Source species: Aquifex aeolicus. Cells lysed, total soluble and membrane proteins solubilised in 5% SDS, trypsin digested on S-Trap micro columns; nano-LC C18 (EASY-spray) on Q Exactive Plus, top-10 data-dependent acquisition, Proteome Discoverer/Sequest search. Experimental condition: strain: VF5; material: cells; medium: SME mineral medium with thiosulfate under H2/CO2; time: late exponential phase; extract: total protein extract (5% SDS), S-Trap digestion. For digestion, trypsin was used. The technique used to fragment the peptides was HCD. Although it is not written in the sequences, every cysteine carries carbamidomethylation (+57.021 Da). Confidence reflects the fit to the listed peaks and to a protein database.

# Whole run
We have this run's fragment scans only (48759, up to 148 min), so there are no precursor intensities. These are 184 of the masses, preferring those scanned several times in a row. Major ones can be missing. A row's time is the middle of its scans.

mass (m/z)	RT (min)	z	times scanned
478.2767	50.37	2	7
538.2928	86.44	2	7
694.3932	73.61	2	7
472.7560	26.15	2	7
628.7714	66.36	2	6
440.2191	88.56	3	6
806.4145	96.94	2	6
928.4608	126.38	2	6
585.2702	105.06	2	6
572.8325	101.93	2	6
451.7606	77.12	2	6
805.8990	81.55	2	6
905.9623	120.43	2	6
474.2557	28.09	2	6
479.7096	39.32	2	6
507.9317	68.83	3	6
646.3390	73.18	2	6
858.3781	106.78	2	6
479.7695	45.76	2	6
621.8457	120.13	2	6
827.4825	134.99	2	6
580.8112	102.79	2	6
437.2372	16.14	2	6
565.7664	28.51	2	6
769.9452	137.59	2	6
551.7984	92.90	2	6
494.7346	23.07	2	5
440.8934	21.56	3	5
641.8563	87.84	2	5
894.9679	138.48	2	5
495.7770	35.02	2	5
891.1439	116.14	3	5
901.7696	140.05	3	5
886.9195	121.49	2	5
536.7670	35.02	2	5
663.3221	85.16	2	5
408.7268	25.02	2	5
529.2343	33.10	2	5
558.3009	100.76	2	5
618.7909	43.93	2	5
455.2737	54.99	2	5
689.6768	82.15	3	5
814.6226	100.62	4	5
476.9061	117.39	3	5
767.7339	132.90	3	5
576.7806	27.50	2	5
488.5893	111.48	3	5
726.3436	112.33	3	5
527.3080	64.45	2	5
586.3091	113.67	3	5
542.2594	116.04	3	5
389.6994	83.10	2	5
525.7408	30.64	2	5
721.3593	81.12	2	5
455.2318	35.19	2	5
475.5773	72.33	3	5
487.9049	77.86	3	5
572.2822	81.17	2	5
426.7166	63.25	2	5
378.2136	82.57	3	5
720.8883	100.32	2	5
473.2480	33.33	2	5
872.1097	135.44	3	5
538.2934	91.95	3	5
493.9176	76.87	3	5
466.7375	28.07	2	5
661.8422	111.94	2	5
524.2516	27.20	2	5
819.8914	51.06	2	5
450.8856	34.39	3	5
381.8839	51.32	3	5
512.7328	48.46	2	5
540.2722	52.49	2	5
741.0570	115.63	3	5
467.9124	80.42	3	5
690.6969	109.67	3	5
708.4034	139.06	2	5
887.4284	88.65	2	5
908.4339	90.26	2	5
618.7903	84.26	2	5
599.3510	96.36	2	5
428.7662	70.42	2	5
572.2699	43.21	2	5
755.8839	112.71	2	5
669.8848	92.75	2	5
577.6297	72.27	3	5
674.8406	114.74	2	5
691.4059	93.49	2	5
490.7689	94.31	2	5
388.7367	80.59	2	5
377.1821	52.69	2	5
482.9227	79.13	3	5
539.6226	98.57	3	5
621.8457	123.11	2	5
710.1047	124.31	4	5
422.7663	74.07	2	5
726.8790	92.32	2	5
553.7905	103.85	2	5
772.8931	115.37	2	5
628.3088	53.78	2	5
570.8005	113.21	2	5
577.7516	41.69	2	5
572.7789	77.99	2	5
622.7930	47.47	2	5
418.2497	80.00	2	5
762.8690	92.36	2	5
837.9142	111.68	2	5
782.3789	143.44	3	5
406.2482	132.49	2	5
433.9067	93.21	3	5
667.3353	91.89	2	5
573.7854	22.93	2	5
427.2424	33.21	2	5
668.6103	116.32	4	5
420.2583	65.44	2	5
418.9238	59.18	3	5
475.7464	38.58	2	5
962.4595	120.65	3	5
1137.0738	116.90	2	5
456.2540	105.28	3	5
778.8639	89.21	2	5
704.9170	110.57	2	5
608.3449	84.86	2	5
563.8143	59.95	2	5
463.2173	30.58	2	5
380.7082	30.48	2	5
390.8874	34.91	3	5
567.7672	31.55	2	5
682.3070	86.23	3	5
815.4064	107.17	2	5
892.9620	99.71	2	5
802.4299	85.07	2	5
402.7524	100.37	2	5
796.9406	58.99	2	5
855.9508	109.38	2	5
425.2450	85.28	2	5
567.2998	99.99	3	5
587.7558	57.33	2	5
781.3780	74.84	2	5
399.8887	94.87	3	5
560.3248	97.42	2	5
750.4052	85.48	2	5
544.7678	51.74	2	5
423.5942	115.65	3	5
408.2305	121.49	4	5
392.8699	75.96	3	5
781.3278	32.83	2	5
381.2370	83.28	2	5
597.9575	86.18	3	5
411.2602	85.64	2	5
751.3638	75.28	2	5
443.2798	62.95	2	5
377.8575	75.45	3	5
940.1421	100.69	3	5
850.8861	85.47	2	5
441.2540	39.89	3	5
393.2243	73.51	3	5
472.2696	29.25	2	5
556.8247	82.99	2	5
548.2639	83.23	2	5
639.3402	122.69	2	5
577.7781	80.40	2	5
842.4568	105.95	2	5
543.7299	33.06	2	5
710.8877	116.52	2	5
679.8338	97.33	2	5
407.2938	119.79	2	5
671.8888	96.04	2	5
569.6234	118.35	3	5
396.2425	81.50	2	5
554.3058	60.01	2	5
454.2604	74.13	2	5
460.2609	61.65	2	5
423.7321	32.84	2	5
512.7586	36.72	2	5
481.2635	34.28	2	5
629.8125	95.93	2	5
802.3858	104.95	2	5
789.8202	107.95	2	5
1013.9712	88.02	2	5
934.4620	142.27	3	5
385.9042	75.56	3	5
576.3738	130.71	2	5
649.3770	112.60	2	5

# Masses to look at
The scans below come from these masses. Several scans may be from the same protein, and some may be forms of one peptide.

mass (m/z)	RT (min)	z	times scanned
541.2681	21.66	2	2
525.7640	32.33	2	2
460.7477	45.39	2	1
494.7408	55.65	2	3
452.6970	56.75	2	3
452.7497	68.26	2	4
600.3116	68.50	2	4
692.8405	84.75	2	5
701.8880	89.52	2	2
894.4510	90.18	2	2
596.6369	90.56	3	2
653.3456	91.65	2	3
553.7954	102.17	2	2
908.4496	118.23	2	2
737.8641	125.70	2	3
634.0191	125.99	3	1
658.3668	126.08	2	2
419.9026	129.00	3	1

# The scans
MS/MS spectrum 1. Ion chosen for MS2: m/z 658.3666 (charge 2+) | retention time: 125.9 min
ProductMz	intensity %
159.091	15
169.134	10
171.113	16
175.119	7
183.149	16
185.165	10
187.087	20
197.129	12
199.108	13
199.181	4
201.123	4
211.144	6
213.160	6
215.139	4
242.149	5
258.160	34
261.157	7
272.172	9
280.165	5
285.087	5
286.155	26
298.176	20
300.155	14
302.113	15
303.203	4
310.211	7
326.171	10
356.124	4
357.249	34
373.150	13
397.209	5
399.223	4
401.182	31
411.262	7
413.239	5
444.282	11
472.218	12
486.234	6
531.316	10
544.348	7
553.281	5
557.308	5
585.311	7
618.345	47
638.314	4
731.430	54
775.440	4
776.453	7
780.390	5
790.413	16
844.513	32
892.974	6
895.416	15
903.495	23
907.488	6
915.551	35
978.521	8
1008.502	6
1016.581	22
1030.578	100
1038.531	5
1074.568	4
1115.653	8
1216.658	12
Assignment: VWDALISSSPLK
How sure: 99%
From: 3-isopropylmalate dehydrogenase (leuB, O66607)
Interpreted peaks:
- y3, 357.25
- y4, 444.28
- y5, 531.32
- y6, 618.35
- y7, 731.43
- y8, 844.51
- y9, 915.55
- y10, 1030.58
- y11, 1216.66
- b2, 286.16
- b3, 401.18
- b4, 472.22
- b10-H2O, 1038.53
- a2, 258.16
- PL-CO internal, 183.15
- IS internal, 201.12
- PL internal, 211.14
- SPL-H2O internal, 280.17
- SPL internal, 298.18
- DAL internal, 300.16
- WD internal, 302.11
- WDA internal, 373.15
- DALI internal, 413.24
- WDAL internal, 486.23
- immonium W, 159.09

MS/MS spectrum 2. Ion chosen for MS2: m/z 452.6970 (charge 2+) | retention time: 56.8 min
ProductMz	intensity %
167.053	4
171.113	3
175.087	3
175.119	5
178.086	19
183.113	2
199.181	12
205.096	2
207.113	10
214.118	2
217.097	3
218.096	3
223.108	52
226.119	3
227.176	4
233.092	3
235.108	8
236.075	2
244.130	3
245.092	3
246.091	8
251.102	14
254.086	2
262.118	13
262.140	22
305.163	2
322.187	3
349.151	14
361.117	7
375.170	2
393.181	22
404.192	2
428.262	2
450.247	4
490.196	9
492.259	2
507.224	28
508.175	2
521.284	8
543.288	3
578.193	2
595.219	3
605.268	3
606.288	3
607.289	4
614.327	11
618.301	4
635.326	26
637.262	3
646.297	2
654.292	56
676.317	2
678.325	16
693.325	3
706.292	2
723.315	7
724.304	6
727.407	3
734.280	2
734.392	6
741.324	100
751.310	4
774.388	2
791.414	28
Assignment: YSFNMDK
How sure: 99%
From: 3-isopropylmalate dehydrogenase (leuB, O66607)
Interpreted peaks:
- y2, 262.14
- y3, 393.18
- y4, 507.22
- y5, 654.29
- y6, 741.32
- b2, 251.10
- y2-H2O, 244.13
- y3-H2O, 375.17
- y4-NH3, 490.20
- y5-NH3, 637.26
- y6-H2O, 723.32
- y6-NH3, 724.30
- b2-H2O, 233.09
- a2, 223.11
- SF-CO internal, 207.11
- SF-H2O internal, 217.10
- NM-CO internal, 218.10
- SF internal, 235.11
- NM internal, 246.09
- FN internal, 262.12
- SFN internal, 349.15
- NMD internal, 361.12
Likely co-fragmented peptide: ILADM[Oxidation]AVR/2 at m/z 452.75, with y1 175.12, b2 227.18, y4 492.26, y5 607.29, y6 678.33, y7 791.41

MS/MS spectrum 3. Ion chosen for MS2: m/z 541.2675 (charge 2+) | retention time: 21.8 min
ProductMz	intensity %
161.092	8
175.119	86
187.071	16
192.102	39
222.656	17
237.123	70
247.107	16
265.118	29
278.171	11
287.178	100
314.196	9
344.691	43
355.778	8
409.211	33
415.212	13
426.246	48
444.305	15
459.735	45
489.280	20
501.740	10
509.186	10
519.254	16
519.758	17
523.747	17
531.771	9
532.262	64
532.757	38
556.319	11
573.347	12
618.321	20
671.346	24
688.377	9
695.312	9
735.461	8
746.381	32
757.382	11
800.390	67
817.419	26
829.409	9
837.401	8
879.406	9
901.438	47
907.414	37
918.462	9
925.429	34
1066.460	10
Assignment: YTEDEIRR
How sure: 99%
From: 3-isopropylmalate dehydrogenase (leuB, O66607)
Interpreted peaks:
- y1, 175.12
- y3, 444.31
- y4, 573.35
- y4^2, 287.18
- y5, 688.38
- y5^2, 344.69
- y6, 817.42
- y6^2, 409.21
- y7, 918.46
- y7^2, 459.74
- b2, 265.12
- b4, 509.19
- b7, 907.41
- y2-NH3, 314.20
- y4-NH3, 556.32
- y4-H2O^2, 278.17
- y5-NH3, 671.35
- y6-NH3, 800.39
- y7-NH3, 901.44
- b2-H2O, 247.11
- a2, 237.12
- prec-H2O^2, 532.26
- prec-NH3^2, 532.76

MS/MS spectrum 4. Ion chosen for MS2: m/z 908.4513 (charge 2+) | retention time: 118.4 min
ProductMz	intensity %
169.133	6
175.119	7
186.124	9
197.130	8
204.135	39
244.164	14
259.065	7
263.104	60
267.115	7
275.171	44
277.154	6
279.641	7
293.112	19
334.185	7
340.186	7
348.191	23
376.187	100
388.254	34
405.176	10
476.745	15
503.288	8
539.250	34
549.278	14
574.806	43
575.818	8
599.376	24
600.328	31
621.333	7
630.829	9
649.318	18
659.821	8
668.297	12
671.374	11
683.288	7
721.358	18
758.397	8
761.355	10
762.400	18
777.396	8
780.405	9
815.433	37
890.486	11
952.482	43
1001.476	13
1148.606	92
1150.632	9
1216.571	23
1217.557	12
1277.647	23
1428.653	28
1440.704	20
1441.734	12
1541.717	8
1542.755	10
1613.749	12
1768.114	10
Assignment: [Formyl]-YALYEPVHGSAPDIAGK
How sure: 85%
From: 3-isopropylmalate dehydrogenase (leuB, O66607)
Interpreted peaks:
- y2, 204.14
- y3, 275.17
- y4, 388.25
- y5, 503.29
- y6, 600.33
- y7, 671.37
- y8, 758.40
- y9, 815.43
- y10, 952.48
- y10^2, 476.75
- y12, 1148.61
- y12^2, 574.81
- y13, 1277.65
- y14, 1440.70
- y15^2, 777.40
- b2, 263.10
- b3, 376.19
- b4, 539.25
- b5, 668.30
- b8, 1001.48
- b11, 1216.57
- b13, 1428.65
- b14, 1541.72
- y2-H2O, 186.12
- a3, 348.19
- PV-CO internal, 169.13
- PV internal, 197.13
- LY internal, 277.15
- YE internal, 293.11
- PVH internal, 334.19
- PVHGSA internal, 549.28

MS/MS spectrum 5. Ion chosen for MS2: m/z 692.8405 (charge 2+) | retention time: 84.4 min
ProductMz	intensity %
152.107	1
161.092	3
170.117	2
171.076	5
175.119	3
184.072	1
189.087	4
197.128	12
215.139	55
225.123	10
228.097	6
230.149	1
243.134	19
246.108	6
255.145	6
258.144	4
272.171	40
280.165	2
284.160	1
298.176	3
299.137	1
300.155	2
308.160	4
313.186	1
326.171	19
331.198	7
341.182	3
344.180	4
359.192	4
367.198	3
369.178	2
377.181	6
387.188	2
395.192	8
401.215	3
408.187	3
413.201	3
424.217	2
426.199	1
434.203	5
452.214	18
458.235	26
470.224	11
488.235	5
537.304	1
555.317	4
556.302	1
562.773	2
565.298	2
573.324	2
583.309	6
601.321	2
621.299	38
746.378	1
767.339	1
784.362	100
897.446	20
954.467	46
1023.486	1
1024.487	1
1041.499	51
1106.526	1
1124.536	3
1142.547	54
Assignment: ELTSGIYYGEPR
How sure: 99%
From: 3-isopropylmalate dehydrogenase (leuB, O66607)
Interpreted peaks:
- y1, 175.12
- y2, 272.17
- y3, 401.22
- y4, 458.24
- y5, 621.30
- y6, 784.36
- y7, 897.45
- y8, 954.47
- y9, 1041.50
- y10, 1142.55
- b2, 243.13
- b3, 344.18
- b5, 488.24
- b6, 601.32
- y2-NH3, 255.15
- y6-NH3, 767.34
- y9-H2O, 1023.49
- y10-H2O, 1124.54
- y10-H2O^2, 562.77
- b2-H2O, 225.12
- b3-H2O, 326.17
- b4-H2O, 413.20
- b5-H2O, 470.22
- b6-H2O, 583.31
- b7-H2O, 746.38
- a2, 215.14
- a6, 573.32
- TS-CO internal, 161.09
- TS-H2O internal, 171.08
- TS internal, 189.09
- TSG-H2O internal, 228.10
- TSG internal, 246.11
- SGI internal, 258.14
- LTSG internal, 359.19
- y9-H2O 13C, 1024.49

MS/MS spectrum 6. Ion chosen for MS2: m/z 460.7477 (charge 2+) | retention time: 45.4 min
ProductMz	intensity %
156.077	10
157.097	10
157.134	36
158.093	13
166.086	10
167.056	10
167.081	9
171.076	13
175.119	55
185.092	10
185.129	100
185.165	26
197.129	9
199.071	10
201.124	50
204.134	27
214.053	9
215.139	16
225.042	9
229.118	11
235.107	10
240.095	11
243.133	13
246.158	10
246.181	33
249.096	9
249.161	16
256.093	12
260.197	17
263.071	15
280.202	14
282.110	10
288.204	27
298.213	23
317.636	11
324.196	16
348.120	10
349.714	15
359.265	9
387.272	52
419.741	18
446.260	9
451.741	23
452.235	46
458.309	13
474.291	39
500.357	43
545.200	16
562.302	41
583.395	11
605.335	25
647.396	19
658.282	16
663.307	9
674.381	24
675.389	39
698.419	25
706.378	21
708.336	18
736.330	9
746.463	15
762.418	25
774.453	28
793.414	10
Assignment: GTDM[Oxidation]IVIR
How sure: 99%
From: 3-isopropylmalate dehydrogenase (leuB, O66607)
Interpreted peaks:
- y1, 175.12
- y2, 288.20
- y3, 387.27
- y4, 500.36
- y5, 647.40
- y5^2, 324.20
- y6, 762.42
- y1-NH3, 158.09
- y5-CH4SO, 583.40
- y6-CH4SO, 698.42
- b3-H2O, 256.09
- prec-H2O^2, 451.74
- prec-NH3^2, 452.24
Likely co-fragmented peptide: QSTMDLVK/2 at m/z 461.24, with y2 246.18, y3 359.27, y4 474.29, y5 605.34, y6 706.38, y7 793.41

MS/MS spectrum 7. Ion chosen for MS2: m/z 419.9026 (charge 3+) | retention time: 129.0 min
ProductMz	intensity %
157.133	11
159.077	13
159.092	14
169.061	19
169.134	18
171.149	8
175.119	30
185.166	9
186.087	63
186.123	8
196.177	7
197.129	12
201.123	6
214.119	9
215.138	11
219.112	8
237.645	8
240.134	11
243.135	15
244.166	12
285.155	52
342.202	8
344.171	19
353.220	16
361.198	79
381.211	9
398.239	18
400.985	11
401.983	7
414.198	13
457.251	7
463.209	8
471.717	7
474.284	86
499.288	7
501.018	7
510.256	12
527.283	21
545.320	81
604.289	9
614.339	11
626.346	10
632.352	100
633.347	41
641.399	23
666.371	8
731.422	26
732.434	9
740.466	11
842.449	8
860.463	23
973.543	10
Assignment: ANVLEVSALWR
How sure: 99%
From: 3-isopropylmalate dehydrogenase (leuB, O66607)
Interpreted peaks:
- y1, 175.12
- y2, 361.20
- y3, 474.28
- y3^2, 237.65
- y4, 545.32
- y5, 632.35
- y6, 731.42
- y7, 860.46
- y8, 973.54
- b2, 186.09
- b3, 285.16
- b4, 398.24
- b5, 527.28
- b6, 626.35
- y2-NH3, 344.17
- y5-H2O, 614.34
- y7-H2O, 842.45
- b2-NH3, 169.06
- b4-NH3, 381.21
- b5-NH3, 510.26
- a5, 499.29
- SA internal, 159.08
- NV-CO internal, 186.12
- NV internal, 214.12
- LE-CO internal, 215.14
- LE internal, 243.14
- VLE internal, 342.20
- immonium W, 159.09

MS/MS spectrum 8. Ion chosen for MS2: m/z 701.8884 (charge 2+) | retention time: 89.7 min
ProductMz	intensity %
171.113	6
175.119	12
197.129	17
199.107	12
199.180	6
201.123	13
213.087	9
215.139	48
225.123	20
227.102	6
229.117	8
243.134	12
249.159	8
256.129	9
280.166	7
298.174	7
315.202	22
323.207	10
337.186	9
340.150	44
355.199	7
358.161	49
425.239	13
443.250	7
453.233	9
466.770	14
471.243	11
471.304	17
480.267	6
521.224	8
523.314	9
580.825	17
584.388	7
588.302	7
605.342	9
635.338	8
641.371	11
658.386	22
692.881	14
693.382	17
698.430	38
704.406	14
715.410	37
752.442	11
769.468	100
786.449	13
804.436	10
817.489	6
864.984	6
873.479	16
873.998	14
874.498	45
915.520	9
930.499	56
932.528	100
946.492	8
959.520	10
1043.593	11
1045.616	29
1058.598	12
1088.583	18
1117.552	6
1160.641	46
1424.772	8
Assignment: ELDLYANLRPAK
How sure: 99%
From: 3-isopropylmalate dehydrogenase (leuB, O66607)
Interpreted peaks:
- y3, 315.20
- y4, 471.30
- y5, 584.39
- y6, 698.43
- y7, 769.47
- y8, 932.53
- y8^2, 466.77
- y9, 1045.62
- y9^2, 523.31
- y10, 1160.64
- y10^2, 580.83
- b2, 243.13
- b3, 358.16
- b4, 471.24
- b9, 1088.58
- y2-NH3, 201.12
- y3-NH3, 298.17
- y7-NH3, 752.44
- b2-H2O, 225.12
- b3-H2O, 340.15
- b4-H2O, 453.23
- a2, 215.14
- a4, 443.25
- prec-H2O^2, 692.88
- LD internal, 229.12
- prec-H2O^2 13C, 693.38

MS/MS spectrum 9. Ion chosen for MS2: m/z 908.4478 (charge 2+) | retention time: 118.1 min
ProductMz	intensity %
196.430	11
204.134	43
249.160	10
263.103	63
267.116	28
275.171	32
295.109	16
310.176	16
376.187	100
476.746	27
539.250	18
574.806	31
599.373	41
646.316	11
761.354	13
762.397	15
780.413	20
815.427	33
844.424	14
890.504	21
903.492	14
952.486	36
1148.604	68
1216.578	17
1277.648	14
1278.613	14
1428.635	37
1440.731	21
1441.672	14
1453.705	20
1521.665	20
Same precursor as scan 4 and at about the same time. Shared peaks include that scan's y2, y3, y9, y10, y10^2, y12, y12^2 and y13.
Assignment: [Formyl]-YALYEPVHGSAPDIAGK
How sure: 85%
From: 3-isopropylmalate dehydrogenase (leuB, O66607)
Interpreted peaks:
- y2, 204.13
- y3, 275.17
- y9, 815.43
- y10, 952.49
- y10^2, 476.75
- y12, 1148.60
- y12^2, 574.81
- y13, 1277.65
- b2, 263.10
- b3, 376.19
- b4, 539.25
- b13, 1428.64

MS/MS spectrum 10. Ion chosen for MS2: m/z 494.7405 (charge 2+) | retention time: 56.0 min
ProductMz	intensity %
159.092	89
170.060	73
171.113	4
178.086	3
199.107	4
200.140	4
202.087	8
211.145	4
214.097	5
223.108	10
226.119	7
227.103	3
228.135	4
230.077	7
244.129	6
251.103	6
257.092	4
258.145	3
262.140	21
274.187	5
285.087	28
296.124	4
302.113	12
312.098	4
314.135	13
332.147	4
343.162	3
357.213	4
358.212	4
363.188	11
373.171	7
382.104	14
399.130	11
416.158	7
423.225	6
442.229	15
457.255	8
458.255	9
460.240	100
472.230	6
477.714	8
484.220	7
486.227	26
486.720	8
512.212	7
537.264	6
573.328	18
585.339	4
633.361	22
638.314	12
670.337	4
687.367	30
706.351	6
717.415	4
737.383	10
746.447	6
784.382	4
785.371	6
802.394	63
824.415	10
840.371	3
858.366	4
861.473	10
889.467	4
Assignment: WDNLPTDK
How sure: 99%
From: 3-isopropylmalate dehydrogenase (leuB, O66607)
Interpreted peaks:
- y2, 262.14
- y3, 363.19
- y4, 460.24
- y5, 573.33
- y6, 687.37
- y7, 802.39
- b2, 302.11
- b3, 416.16
- y2-H2O, 244.13
- y4-H2O, 442.23
- y6-NH3, 670.34
- y7-H2O, 784.38
- y7-NH3, 785.37
- b3-NH3, 399.13
- b4-NH3, 512.21
- prec-NH3^2, 486.23
- PT-CO internal, 171.11
- PT internal, 199.11
- NL-CO internal, 200.14
- LP internal, 211.15
- NL internal, 228.14
- DN internal, 230.08
- PTD-H2O internal, 296.12
- PTD internal, 314.14
- DNL internal, 343.16
- immonium W, 159.09
Likely co-fragmented peptide: KDIPIFEK/2 at m/z 495.29, with b3 357.21, y3 423.23, y5 633.36, y6 746.45, y7 861.47

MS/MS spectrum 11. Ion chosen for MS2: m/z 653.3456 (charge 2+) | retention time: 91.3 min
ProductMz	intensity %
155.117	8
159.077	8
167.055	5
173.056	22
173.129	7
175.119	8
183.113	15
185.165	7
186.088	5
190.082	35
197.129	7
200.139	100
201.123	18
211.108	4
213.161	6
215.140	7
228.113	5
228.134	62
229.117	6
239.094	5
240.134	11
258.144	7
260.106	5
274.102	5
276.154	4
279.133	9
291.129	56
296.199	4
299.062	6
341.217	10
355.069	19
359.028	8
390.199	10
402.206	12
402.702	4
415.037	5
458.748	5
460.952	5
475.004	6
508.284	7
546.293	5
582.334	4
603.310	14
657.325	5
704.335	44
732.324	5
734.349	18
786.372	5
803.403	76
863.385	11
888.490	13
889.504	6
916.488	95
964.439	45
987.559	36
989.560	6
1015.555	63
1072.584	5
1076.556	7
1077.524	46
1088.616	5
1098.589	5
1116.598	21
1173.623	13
Assignment: RPTSFDVIVTGN
How sure: 99%
From: 3-isopropylmalate dehydrogenase (leuB, O66607)
Interpreted peaks:
- y2, 190.08
- y3, 291.13
- y4, 390.20
- b6, 704.34
- b7, 803.40
- b7^2, 402.21
- b8, 916.49
- b8^2, 458.75
- b9, 1015.56
- b9^2, 508.28
- b10, 1116.60
- b11, 1173.62
- y2-NH3, 173.06
- y3-NH3, 274.10
- b7-NH3, 786.37
- b10-H2O, 1098.59
- a8, 888.49
- a9, 987.56
- TG internal, 159.08
- VT-CO internal, 173.13
- VT-H2O internal, 183.11
- VI-CO internal, 185.17
- VT internal, 201.12
- VI internal, 213.16
- VTG-H2O internal, 240.13
- VTG internal, 258.14

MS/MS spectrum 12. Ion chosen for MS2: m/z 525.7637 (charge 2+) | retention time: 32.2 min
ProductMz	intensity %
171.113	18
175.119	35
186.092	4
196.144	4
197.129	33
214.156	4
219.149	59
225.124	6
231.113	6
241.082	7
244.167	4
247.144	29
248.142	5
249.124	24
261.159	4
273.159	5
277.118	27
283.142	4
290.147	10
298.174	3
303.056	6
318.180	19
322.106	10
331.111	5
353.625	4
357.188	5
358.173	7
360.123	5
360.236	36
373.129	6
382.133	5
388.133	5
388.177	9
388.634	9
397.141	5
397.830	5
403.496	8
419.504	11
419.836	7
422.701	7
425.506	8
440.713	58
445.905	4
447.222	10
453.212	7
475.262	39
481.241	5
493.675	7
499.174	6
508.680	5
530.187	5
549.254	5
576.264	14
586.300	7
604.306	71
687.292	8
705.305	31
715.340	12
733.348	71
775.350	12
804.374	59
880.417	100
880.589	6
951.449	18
Assignment: GIFEEN[Deamidated]GKR
How sure: 99%
From: 3-isopropylmalate dehydrogenase (leuB, O66607)
Interpreted peaks:
- y1, 175.12
- y3, 360.24
- y4, 475.26
- y5, 604.31
- y6, 733.35
- y7, 880.42
- y7^2, 440.71
- b2, 171.11
- b3, 318.18
- b4, 447.22
- b5, 576.26
- y5-H2O, 586.30
- y6-H2O, 715.34
- y6-H2O^2, 358.17
- FE-CO internal, 249.12
- IF internal, 261.16
- FE internal, 277.12

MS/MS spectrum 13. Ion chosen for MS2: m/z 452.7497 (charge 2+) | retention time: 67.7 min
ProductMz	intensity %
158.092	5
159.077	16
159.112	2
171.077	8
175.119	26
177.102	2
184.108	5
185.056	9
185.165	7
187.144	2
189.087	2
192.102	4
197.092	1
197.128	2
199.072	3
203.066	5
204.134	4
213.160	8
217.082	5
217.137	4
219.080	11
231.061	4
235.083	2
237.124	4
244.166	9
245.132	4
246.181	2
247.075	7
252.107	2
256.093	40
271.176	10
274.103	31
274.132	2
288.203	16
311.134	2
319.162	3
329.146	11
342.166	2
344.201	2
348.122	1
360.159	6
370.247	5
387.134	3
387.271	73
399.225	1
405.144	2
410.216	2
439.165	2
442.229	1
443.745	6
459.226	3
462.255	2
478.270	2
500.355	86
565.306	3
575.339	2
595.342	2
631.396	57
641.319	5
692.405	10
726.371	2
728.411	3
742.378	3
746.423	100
Against scan 6, the neutral mass is about 16.00 Da lighter. The peaks in common include scan 6's y1, y2, y3 and y4. Moved by the same mass: scan 6's y5 to 631.40, y6 to 746.42.
Assignment: GTDMIVIR
How sure: 99%
From: 3-isopropylmalate dehydrogenase (leuB, O66607)
Interpreted peaks:
- y1, 175.12
- y2, 288.20
- y3, 387.27
- y4, 500.36
- y5, 631.40
- y6, 746.42
- b2, 159.08
- b3, 274.10
- b4, 405.14
- y1-NH3, 158.09
- y2-NH3, 271.18
- y3-NH3, 370.25
- y6-H2O, 728.41
- b3-H2O, 256.09
- b4-H2O, 387.13
- prec-H2O^2, 443.75
- IV-CO internal, 185.17
- TD-CO internal, 189.09
- TD-H2O internal, 199.07
- IV internal, 213.16
- TD internal, 217.08
- MI-CO internal, 217.14
- DM-CO internal, 219.08
- MI internal, 245.13
- DM internal, 247.08
- MIV internal, 344.20
- TDM internal, 348.12
- DMI internal, 360.16
- DMIV internal, 459.23

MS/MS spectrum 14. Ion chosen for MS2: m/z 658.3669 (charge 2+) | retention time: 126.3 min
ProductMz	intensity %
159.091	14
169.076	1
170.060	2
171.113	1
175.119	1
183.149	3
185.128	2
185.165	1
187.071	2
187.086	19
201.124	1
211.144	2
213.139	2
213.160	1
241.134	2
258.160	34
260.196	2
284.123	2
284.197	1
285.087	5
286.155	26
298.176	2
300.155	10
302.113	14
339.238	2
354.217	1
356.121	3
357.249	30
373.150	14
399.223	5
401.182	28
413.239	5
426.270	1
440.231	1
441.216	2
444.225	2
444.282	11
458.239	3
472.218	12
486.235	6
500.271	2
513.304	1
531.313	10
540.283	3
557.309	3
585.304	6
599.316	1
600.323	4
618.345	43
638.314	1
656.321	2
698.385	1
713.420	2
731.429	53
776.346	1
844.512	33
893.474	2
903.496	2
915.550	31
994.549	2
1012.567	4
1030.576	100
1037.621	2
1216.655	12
The same precursor as scan 1 and at about the same time. Recurring here: scan 1's y4, y5, y6, y7, y8, y9, y10 and y11.
Assignment: VWDALISSSPLK
How sure: 99%
From: 3-isopropylmalate dehydrogenase (leuB, O66607)
Interpreted peaks:
- y2, 260.20
- y3, 357.25
- y4, 444.28
- y5, 531.31
- y6, 618.35
- y7, 731.43
- y8, 844.51
- y9, 915.55
- y10, 1030.58
- y11, 1216.66
- b2, 286.16
- b3, 401.18
- b4, 472.22
- b5, 585.30
- b6, 698.39
- y3-H2O, 339.24
- y4-H2O, 426.27
- y5-H2O, 513.30
- y7-H2O, 713.42
- y10-H2O, 1012.57
- a2, 258.16
- a4, 444.23
- a5, 557.31
- PL-CO internal, 183.15
- AL internal, 185.13
- DA internal, 187.07
- IS internal, 201.12
- PL internal, 211.14
- SPL internal, 298.18
- DAL internal, 300.16
- WD internal, 302.11
- WDA internal, 373.15
- DALI internal, 413.24
- WDAL internal, 486.24
- immonium W, 159.09

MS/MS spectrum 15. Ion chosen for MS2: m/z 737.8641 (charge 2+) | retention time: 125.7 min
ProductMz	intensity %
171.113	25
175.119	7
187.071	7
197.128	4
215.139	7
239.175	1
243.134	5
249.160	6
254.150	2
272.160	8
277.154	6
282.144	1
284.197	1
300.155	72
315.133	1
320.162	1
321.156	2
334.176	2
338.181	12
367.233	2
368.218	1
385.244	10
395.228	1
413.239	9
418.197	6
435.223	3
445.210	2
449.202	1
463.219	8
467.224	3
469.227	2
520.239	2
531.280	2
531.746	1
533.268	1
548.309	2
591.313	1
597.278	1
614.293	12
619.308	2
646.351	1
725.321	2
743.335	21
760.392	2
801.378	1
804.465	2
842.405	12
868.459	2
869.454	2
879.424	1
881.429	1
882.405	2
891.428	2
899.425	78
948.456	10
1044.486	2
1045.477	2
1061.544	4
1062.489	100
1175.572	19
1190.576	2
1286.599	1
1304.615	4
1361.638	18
Assignment: IGEIYGVEFEYR
How sure: 99%
From: 3-isopropylmalate dehydrogenase (leuB, O66607)
Interpreted peaks:
- y1, 175.12
- y2, 338.18
- y3, 467.22
- y4, 614.29
- y5, 743.34
- y6, 842.41
- y7, 899.43
- y8, 1062.49
- y8^2, 531.75
- y9, 1175.57
- y10, 1304.62
- y11, 1361.64
- b2, 171.11
- b3, 300.16
- b4, 413.24
- y2-NH3, 321.16
- y5-H2O, 725.32
- y7-NH3, 882.41
- y8-H2O, 1044.49
- y10-H2O, 1286.60
- b3-H2O, 282.14
- b4-H2O, 395.23
- a3, 272.16
- a4, 385.24
- GE internal, 187.07
- EI-CO internal, 215.14
- EI internal, 243.13
- IY-CO internal, 249.16
- IY internal, 277.15
- YGV internal, 320.16
- IYG internal, 334.18
- YGVE internal, 449.20
- GEIY internal, 463.22
Likely co-fragmented peptide: LGLELGMNIETQR/2 at m/z 737.39, with b3 284.20, y4 533.27, y5 646.35, y6 760.39, y8 948.46, y9 1061.54, y10 1190.58

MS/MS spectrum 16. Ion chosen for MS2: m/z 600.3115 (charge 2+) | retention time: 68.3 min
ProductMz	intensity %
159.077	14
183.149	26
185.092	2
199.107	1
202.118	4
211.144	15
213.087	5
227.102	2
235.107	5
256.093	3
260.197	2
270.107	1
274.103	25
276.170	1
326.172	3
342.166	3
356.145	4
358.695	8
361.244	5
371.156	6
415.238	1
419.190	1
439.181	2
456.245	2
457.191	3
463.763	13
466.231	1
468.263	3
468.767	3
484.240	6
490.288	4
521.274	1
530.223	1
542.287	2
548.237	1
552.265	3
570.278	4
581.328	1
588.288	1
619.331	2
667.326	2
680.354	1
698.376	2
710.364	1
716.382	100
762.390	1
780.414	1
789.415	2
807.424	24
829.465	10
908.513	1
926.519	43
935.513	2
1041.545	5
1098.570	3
Assignment: TGDPLPEETLK
How sure: 99%
From: 3-isopropylmalate dehydrogenase (leuB, O66607)
Interpreted peaks:
- y2, 260.20
- y3, 361.24
- y4, 490.29
- y5, 619.33
- y6, 716.38
- y6^2, 358.70
- y7, 829.47
- y7^2, 415.24
- y8, 926.52
- y8^2, 463.76
- y9, 1041.55
- y9^2, 521.27
- y10, 1098.57
- b2, 159.08
- b3, 274.10
- b4, 371.16
- b5, 484.24
- y6-H2O, 698.38
- y8-H2O, 908.51
- b3-H2O, 256.09
- b5-H2O, 466.23
- a5, 456.25
- PL-CO internal, 183.15
- DP-CO internal, 185.09
- PE-CO internal, 199.11
- PL internal, 211.14
- DP internal, 213.09
- PE internal, 227.10
- GDP internal, 270.11
- DPL internal, 326.17
- PEE internal, 356.15
- PEET internal, 457.19
- PEETL internal, 570.28
- PLPEET internal, 667.33

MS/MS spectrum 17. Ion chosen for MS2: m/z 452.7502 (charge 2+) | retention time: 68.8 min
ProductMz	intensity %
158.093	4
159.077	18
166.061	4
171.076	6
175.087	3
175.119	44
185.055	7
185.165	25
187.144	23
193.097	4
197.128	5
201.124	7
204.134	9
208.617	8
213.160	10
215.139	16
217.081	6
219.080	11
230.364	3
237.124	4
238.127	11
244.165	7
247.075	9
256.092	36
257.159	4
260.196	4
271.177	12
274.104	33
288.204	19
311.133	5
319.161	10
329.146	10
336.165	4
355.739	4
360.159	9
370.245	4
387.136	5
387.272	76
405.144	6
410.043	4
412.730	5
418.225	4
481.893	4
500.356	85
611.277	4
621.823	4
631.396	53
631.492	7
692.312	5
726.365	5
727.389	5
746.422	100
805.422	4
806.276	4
The same precursor as scan 13. The peaks in common include that scan's b3, b4, y1, y2, y3, y4, y5 and y6.
Assignment: GTDMIVIR
How sure: 99%
From: 3-isopropylmalate dehydrogenase (leuB, O66607)
Interpreted peaks:
- y1, 175.12
- y2, 288.20
- y3, 387.27
- y4, 500.36
- y5, 631.40
- y6, 746.42
- b2, 159.08
- b3, 274.10
- b4, 405.14
- y1-NH3, 158.09
- y2-NH3, 271.18
- y3-NH3, 370.25
- b3-H2O, 256.09
- b4-H2O, 387.14
- IV-CO internal, 185.17
- IV internal, 213.16
- TD internal, 217.08
- DM-CO internal, 219.08
- DM internal, 247.08
- DMI internal, 360.16

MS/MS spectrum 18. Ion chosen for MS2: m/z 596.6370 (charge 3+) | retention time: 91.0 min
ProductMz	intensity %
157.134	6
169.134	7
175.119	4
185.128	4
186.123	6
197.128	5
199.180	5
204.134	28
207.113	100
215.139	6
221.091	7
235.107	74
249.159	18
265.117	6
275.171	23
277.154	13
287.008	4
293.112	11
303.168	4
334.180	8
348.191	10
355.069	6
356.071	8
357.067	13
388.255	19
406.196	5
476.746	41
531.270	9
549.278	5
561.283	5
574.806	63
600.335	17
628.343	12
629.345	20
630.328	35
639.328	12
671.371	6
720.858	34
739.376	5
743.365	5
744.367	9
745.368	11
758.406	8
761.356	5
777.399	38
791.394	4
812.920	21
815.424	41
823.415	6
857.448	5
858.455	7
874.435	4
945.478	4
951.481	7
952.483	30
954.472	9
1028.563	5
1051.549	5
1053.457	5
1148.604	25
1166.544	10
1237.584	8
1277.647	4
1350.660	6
Against scan 9, the neutral mass is about 27.99 Da lighter. Recurring here: scan 9's y2, y3, y9, y10, y10^2, y12, y12^2 and y13. Shifted by that mass: that scan's b2 to 235.11, b3 to 348.19.
Assignment: YALYEPVHGSAPDIAGK
How sure: 99%
From: 3-isopropylmalate dehydrogenase (leuB, O66607)
Interpreted peaks:
- y2, 204.13
- y3, 275.17
- y4, 388.26
- y6, 600.34
- y7, 671.37
- y8, 758.41
- y9, 815.42
- y10, 952.48
- y10^2, 476.75
- y11, 1051.55
- y12, 1148.60
- y12^2, 574.81
- y13, 1277.65
- y13^2, 639.33
- y14^2, 720.86
- y15^2, 777.40
- y16^2, 812.92
- b2, 235.11
- b3, 348.19
- y2-H2O, 186.12
- a2, 207.11
- AL-CO internal, 157.13
- PV-CO internal, 169.13
- AL internal, 185.13
- PV internal, 197.13
- LY-CO internal, 249.16
- YE-CO internal, 265.12
- LY internal, 277.15
- YE internal, 293.11
- LYE internal, 406.20
- PVHGSA internal, 549.28

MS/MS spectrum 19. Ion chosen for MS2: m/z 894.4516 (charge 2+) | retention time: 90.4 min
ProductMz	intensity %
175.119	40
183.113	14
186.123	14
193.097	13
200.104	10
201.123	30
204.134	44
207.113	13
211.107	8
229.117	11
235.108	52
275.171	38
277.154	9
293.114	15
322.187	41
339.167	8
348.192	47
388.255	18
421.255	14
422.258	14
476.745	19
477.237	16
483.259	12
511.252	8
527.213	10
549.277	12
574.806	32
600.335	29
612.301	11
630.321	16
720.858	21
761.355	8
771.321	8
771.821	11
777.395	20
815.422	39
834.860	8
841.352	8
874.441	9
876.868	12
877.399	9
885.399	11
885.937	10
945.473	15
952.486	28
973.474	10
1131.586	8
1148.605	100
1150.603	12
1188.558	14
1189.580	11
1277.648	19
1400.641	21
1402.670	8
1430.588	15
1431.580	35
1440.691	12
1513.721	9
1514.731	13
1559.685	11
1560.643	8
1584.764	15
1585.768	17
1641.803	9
The same neutral mass as scan 18, in a different charge state. Shared peaks include scan 18's y9, y10, y10^2, y12, y12^2, y13, y14^2 and y15^2.
Assignment: YALYEPVHGSAPDIAGK
How sure: 99%
From: 3-isopropylmalate dehydrogenase (leuB, O66607)
Interpreted peaks:
- y2, 204.13
- y3, 275.17
- y4, 388.26
- y6, 600.34
- y9, 815.42
- y10, 952.49
- y10^2, 476.75
- y12, 1148.61
- y12^2, 574.81
- y13, 1277.65
- y14, 1440.69
- y14^2, 720.86
- y15^2, 777.40
- b2, 235.11
- b3, 348.19
- b4, 511.25
- b8, 973.47
- b11, 1188.56
- b13, 1400.64
- b14, 1513.72
- b15, 1584.76
- b16, 1641.80
- y2-H2O, 186.12
- y12-NH3, 1131.59
- y13-H2O^2, 630.32
- a2, 207.11
- a4, 483.26
- prec-NH3^2, 885.94
- DI-CO internal, 201.12
- DI internal, 229.12
- LY internal, 277.15
- YE internal, 293.11
- PVHGSA internal, 549.28
- b14 13C, 1514.73
- b15 13C, 1585.77

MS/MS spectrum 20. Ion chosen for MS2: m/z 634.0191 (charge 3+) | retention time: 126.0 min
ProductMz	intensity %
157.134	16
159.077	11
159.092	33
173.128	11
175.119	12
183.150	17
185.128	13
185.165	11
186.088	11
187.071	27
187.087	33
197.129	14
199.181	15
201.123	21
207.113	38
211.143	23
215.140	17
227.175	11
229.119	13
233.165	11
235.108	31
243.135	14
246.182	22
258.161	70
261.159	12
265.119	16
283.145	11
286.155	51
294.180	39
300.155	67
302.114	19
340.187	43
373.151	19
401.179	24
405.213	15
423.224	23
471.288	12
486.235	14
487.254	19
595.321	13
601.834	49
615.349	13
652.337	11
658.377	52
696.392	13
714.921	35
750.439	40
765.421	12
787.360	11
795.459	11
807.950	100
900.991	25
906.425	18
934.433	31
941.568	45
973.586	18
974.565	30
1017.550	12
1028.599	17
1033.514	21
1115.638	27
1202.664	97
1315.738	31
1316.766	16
Relative to scan 14, the neutral mass is about 584.32 Da heavier. Recurring here: scan 14's b2 and b3. Shifted by that mass: that scan's y3 to 941.57 (y8 here), y4 to 1028.60 (y9 here), y5 to 1115.64 (y10 here), y6 to 1202.66 (y11 here), y7 to 1315.74 (y12 here).
Assignment: VWDALISSSPLKEEVVK
How sure: 99%
From: 3-isopropylmalate dehydrogenase (leuB, O66607)
Interpreted peaks:
- y2, 246.18
- y3^2, 173.13
- y8, 941.57
- y8^2, 471.29
- y9, 1028.60
- y10, 1115.64
- y11, 1202.66
- y11^2, 601.83
- y12, 1315.74
- y12^2, 658.38
- y13^2, 714.92
- y14^2, 750.44
- y15^2, 807.95
- y16^2, 900.99
- b2, 286.16
- b3, 401.18
- a2, 258.16
- AL-CO internal, 157.13
- DA-CO internal, 159.08
- PL-CO internal, 183.15
- AL internal, 185.13
- DA internal, 187.07
- LI-CO internal, 199.18
- IS internal, 201.12
- PL internal, 211.14
- LI internal, 227.18
- EV internal, 229.12
- DAL internal, 300.16
- WD internal, 302.11
- WDA internal, 373.15
- WDAL internal, 486.24
- PLKEEV internal, 696.39
- immonium W, 159.09

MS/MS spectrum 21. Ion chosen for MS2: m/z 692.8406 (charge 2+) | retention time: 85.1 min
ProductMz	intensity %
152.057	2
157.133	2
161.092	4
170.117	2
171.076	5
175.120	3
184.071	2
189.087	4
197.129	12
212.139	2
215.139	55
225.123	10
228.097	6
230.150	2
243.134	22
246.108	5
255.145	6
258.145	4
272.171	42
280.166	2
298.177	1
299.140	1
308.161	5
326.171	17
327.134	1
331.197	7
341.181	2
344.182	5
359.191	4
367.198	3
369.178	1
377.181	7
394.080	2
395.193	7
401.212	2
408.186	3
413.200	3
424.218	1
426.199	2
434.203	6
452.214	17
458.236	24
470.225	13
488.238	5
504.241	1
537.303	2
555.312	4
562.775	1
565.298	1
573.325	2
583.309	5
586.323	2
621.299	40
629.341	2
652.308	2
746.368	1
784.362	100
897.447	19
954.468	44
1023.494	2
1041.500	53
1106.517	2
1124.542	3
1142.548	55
The same precursor as scan 5. Recurring here: scan 5's y3, y4, y5, y6, y7, y8, y9 and y10.
Assignment: ELTSGIYYGEPR
How sure: 99%
From: 3-isopropylmalate dehydrogenase (leuB, O66607)
Interpreted peaks:
- y1, 175.12
- y2, 272.17
- y3, 401.21
- y4, 458.24
- y5, 621.30
- y6, 784.36
- y7, 897.45
- y8, 954.47
- y9, 1041.50
- y10, 1142.55
- b2, 243.13
- b3, 344.18
- b5, 488.24
- y2-NH3, 255.15
- y9-H2O, 1023.49
- y10-H2O, 1124.54
- y10-H2O^2, 562.78
- b2-H2O, 225.12
- b3-H2O, 326.17
- b4-H2O, 413.20
- b5-H2O, 470.23
- b6-H2O, 583.31
- b7-H2O, 746.37
- a2, 215.14
- TS-CO internal, 161.09
- TS-H2O internal, 171.08
- TS internal, 189.09
- TSG-H2O internal, 228.10
- TSG internal, 246.11
- SGI internal, 258.15
- YY-CO internal, 299.14
- YY internal, 327.13
- LTSG internal, 359.19

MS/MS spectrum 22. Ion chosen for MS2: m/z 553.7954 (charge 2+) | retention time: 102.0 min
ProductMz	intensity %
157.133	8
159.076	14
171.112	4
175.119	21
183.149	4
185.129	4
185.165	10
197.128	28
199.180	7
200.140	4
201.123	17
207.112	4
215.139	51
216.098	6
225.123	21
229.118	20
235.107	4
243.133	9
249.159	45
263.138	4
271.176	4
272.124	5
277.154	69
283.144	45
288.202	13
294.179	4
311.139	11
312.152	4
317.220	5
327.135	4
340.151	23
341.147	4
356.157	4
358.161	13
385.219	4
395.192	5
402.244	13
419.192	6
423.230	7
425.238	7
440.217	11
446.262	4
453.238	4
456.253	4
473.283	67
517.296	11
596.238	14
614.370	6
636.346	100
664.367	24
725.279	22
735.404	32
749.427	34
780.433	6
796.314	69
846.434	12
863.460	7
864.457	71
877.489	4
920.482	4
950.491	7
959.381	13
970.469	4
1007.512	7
Relative to scan 8, this peptide measures about 296.19 Da lighter. The peaks in common include that scan's b2 and b3. Shifted by that mass: that scan's y4 to 175.12 (y1 here), y5 to 288.20 (y2 here), y6 to 402.24 (y3 here), y7 to 473.28 (y4 here), y8 to 636.35 (y5 here).
Assignment: ELDLYANLR
How sure: 99%
From: 3-isopropylmalate dehydrogenase (leuB, O66607)
Interpreted peaks:
- y1, 175.12
- y2, 288.20
- y3, 402.24
- y4, 473.28
- y5, 636.35
- y6, 749.43
- y7, 864.46
- b2, 243.13
- b3, 358.16
- y2-NH3, 271.18
- y3-NH3, 385.22
- y4-NH3, 456.25
- b2-H2O, 225.12
- b3-H2O, 340.15
- b4-H2O, 453.24
- a2, 215.14
- LD-CO internal, 201.12
- YA-CO internal, 207.11
- LD internal, 229.12
- YA internal, 235.11
- LY-CO internal, 249.16
- LY internal, 277.15

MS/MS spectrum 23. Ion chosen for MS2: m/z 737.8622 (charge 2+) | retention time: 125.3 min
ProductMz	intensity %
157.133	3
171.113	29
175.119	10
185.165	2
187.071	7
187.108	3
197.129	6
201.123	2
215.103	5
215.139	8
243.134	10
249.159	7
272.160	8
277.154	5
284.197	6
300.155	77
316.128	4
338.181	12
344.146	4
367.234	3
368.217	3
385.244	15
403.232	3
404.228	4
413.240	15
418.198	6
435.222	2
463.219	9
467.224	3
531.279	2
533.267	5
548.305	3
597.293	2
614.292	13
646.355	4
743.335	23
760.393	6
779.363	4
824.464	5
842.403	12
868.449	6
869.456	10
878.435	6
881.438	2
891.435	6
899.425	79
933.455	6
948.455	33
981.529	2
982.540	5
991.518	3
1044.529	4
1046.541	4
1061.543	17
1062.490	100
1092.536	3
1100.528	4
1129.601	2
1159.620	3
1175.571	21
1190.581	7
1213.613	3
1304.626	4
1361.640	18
The same precursor as scan 15 and at about the same time. The peaks in common include scan 15's y4, y5, y6, y7, y8, y9, y10 and y11.
Assignment: IGEIYGVEFEYR
How sure: 99%
From: 3-isopropylmalate dehydrogenase (leuB, O66607)
Interpreted peaks:
- y1, 175.12
- y2, 338.18
- y3, 467.22
- y4, 614.29
- y5, 743.34
- y6, 842.40
- y7, 899.43
- y8, 1062.49
- y9, 1175.57
- y10, 1304.63
- y11, 1361.64
- b2, 171.11
- b3, 300.16
- b4, 413.24
- a3, 272.16
- a4, 385.24
- GE internal, 187.07
- EI-CO internal, 215.14
- EI internal, 243.13
- IY-CO internal, 249.16
- IY internal, 277.15
- GEIY internal, 463.22

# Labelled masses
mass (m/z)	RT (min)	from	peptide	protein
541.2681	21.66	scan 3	YTEDEIRR	leuB
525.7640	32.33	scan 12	GIFEEN[Deamidated]GKR	leuB
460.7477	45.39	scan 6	GTDM[Oxidation]IVIR	leuB
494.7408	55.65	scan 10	WDNLPTDK	leuB
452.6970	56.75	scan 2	YSFNMDK	leuB
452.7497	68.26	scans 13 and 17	GTDMIVIR	leuB
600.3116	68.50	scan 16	TGDPLPEETLK	leuB
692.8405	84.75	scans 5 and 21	ELTSGIYYGEPR	leuB
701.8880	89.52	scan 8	ELDLYANLRPAK	leuB
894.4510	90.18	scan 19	YALYEPVHGSAPDIAGK	leuB
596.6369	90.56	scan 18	YALYEPVHGSAPDIAGK	leuB
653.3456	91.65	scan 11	RPTSFDVIVTGN	leuB
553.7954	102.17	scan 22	ELDLYANLR	leuB
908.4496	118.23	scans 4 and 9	[Formyl]-YALYEPVHGSAPDIAGK	leuB
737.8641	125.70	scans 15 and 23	IGEIYGVEFEYR	leuB
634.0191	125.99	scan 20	VWDALISSSPLKEEVVK	leuB
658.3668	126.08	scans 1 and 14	VWDALISSSPLK	leuB
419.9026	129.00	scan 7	ANVLEVSALWR	leuB

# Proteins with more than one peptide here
- Scans 1, 2, 3, 4, 5, 6, 7, 8, 9, 10, 11, 12, 13, 14, 15, 16, 17, 18, 19, 20, 21, 22 and 23: 15 peptides of 3-isopropylmalate dehydrogenase (leuB, O66607). These scans cover residues 29-40, 52-62, 80-87, 99-156, 164-171, 193-203, 233-244, 273-289 and 307-313 of its 364 residues.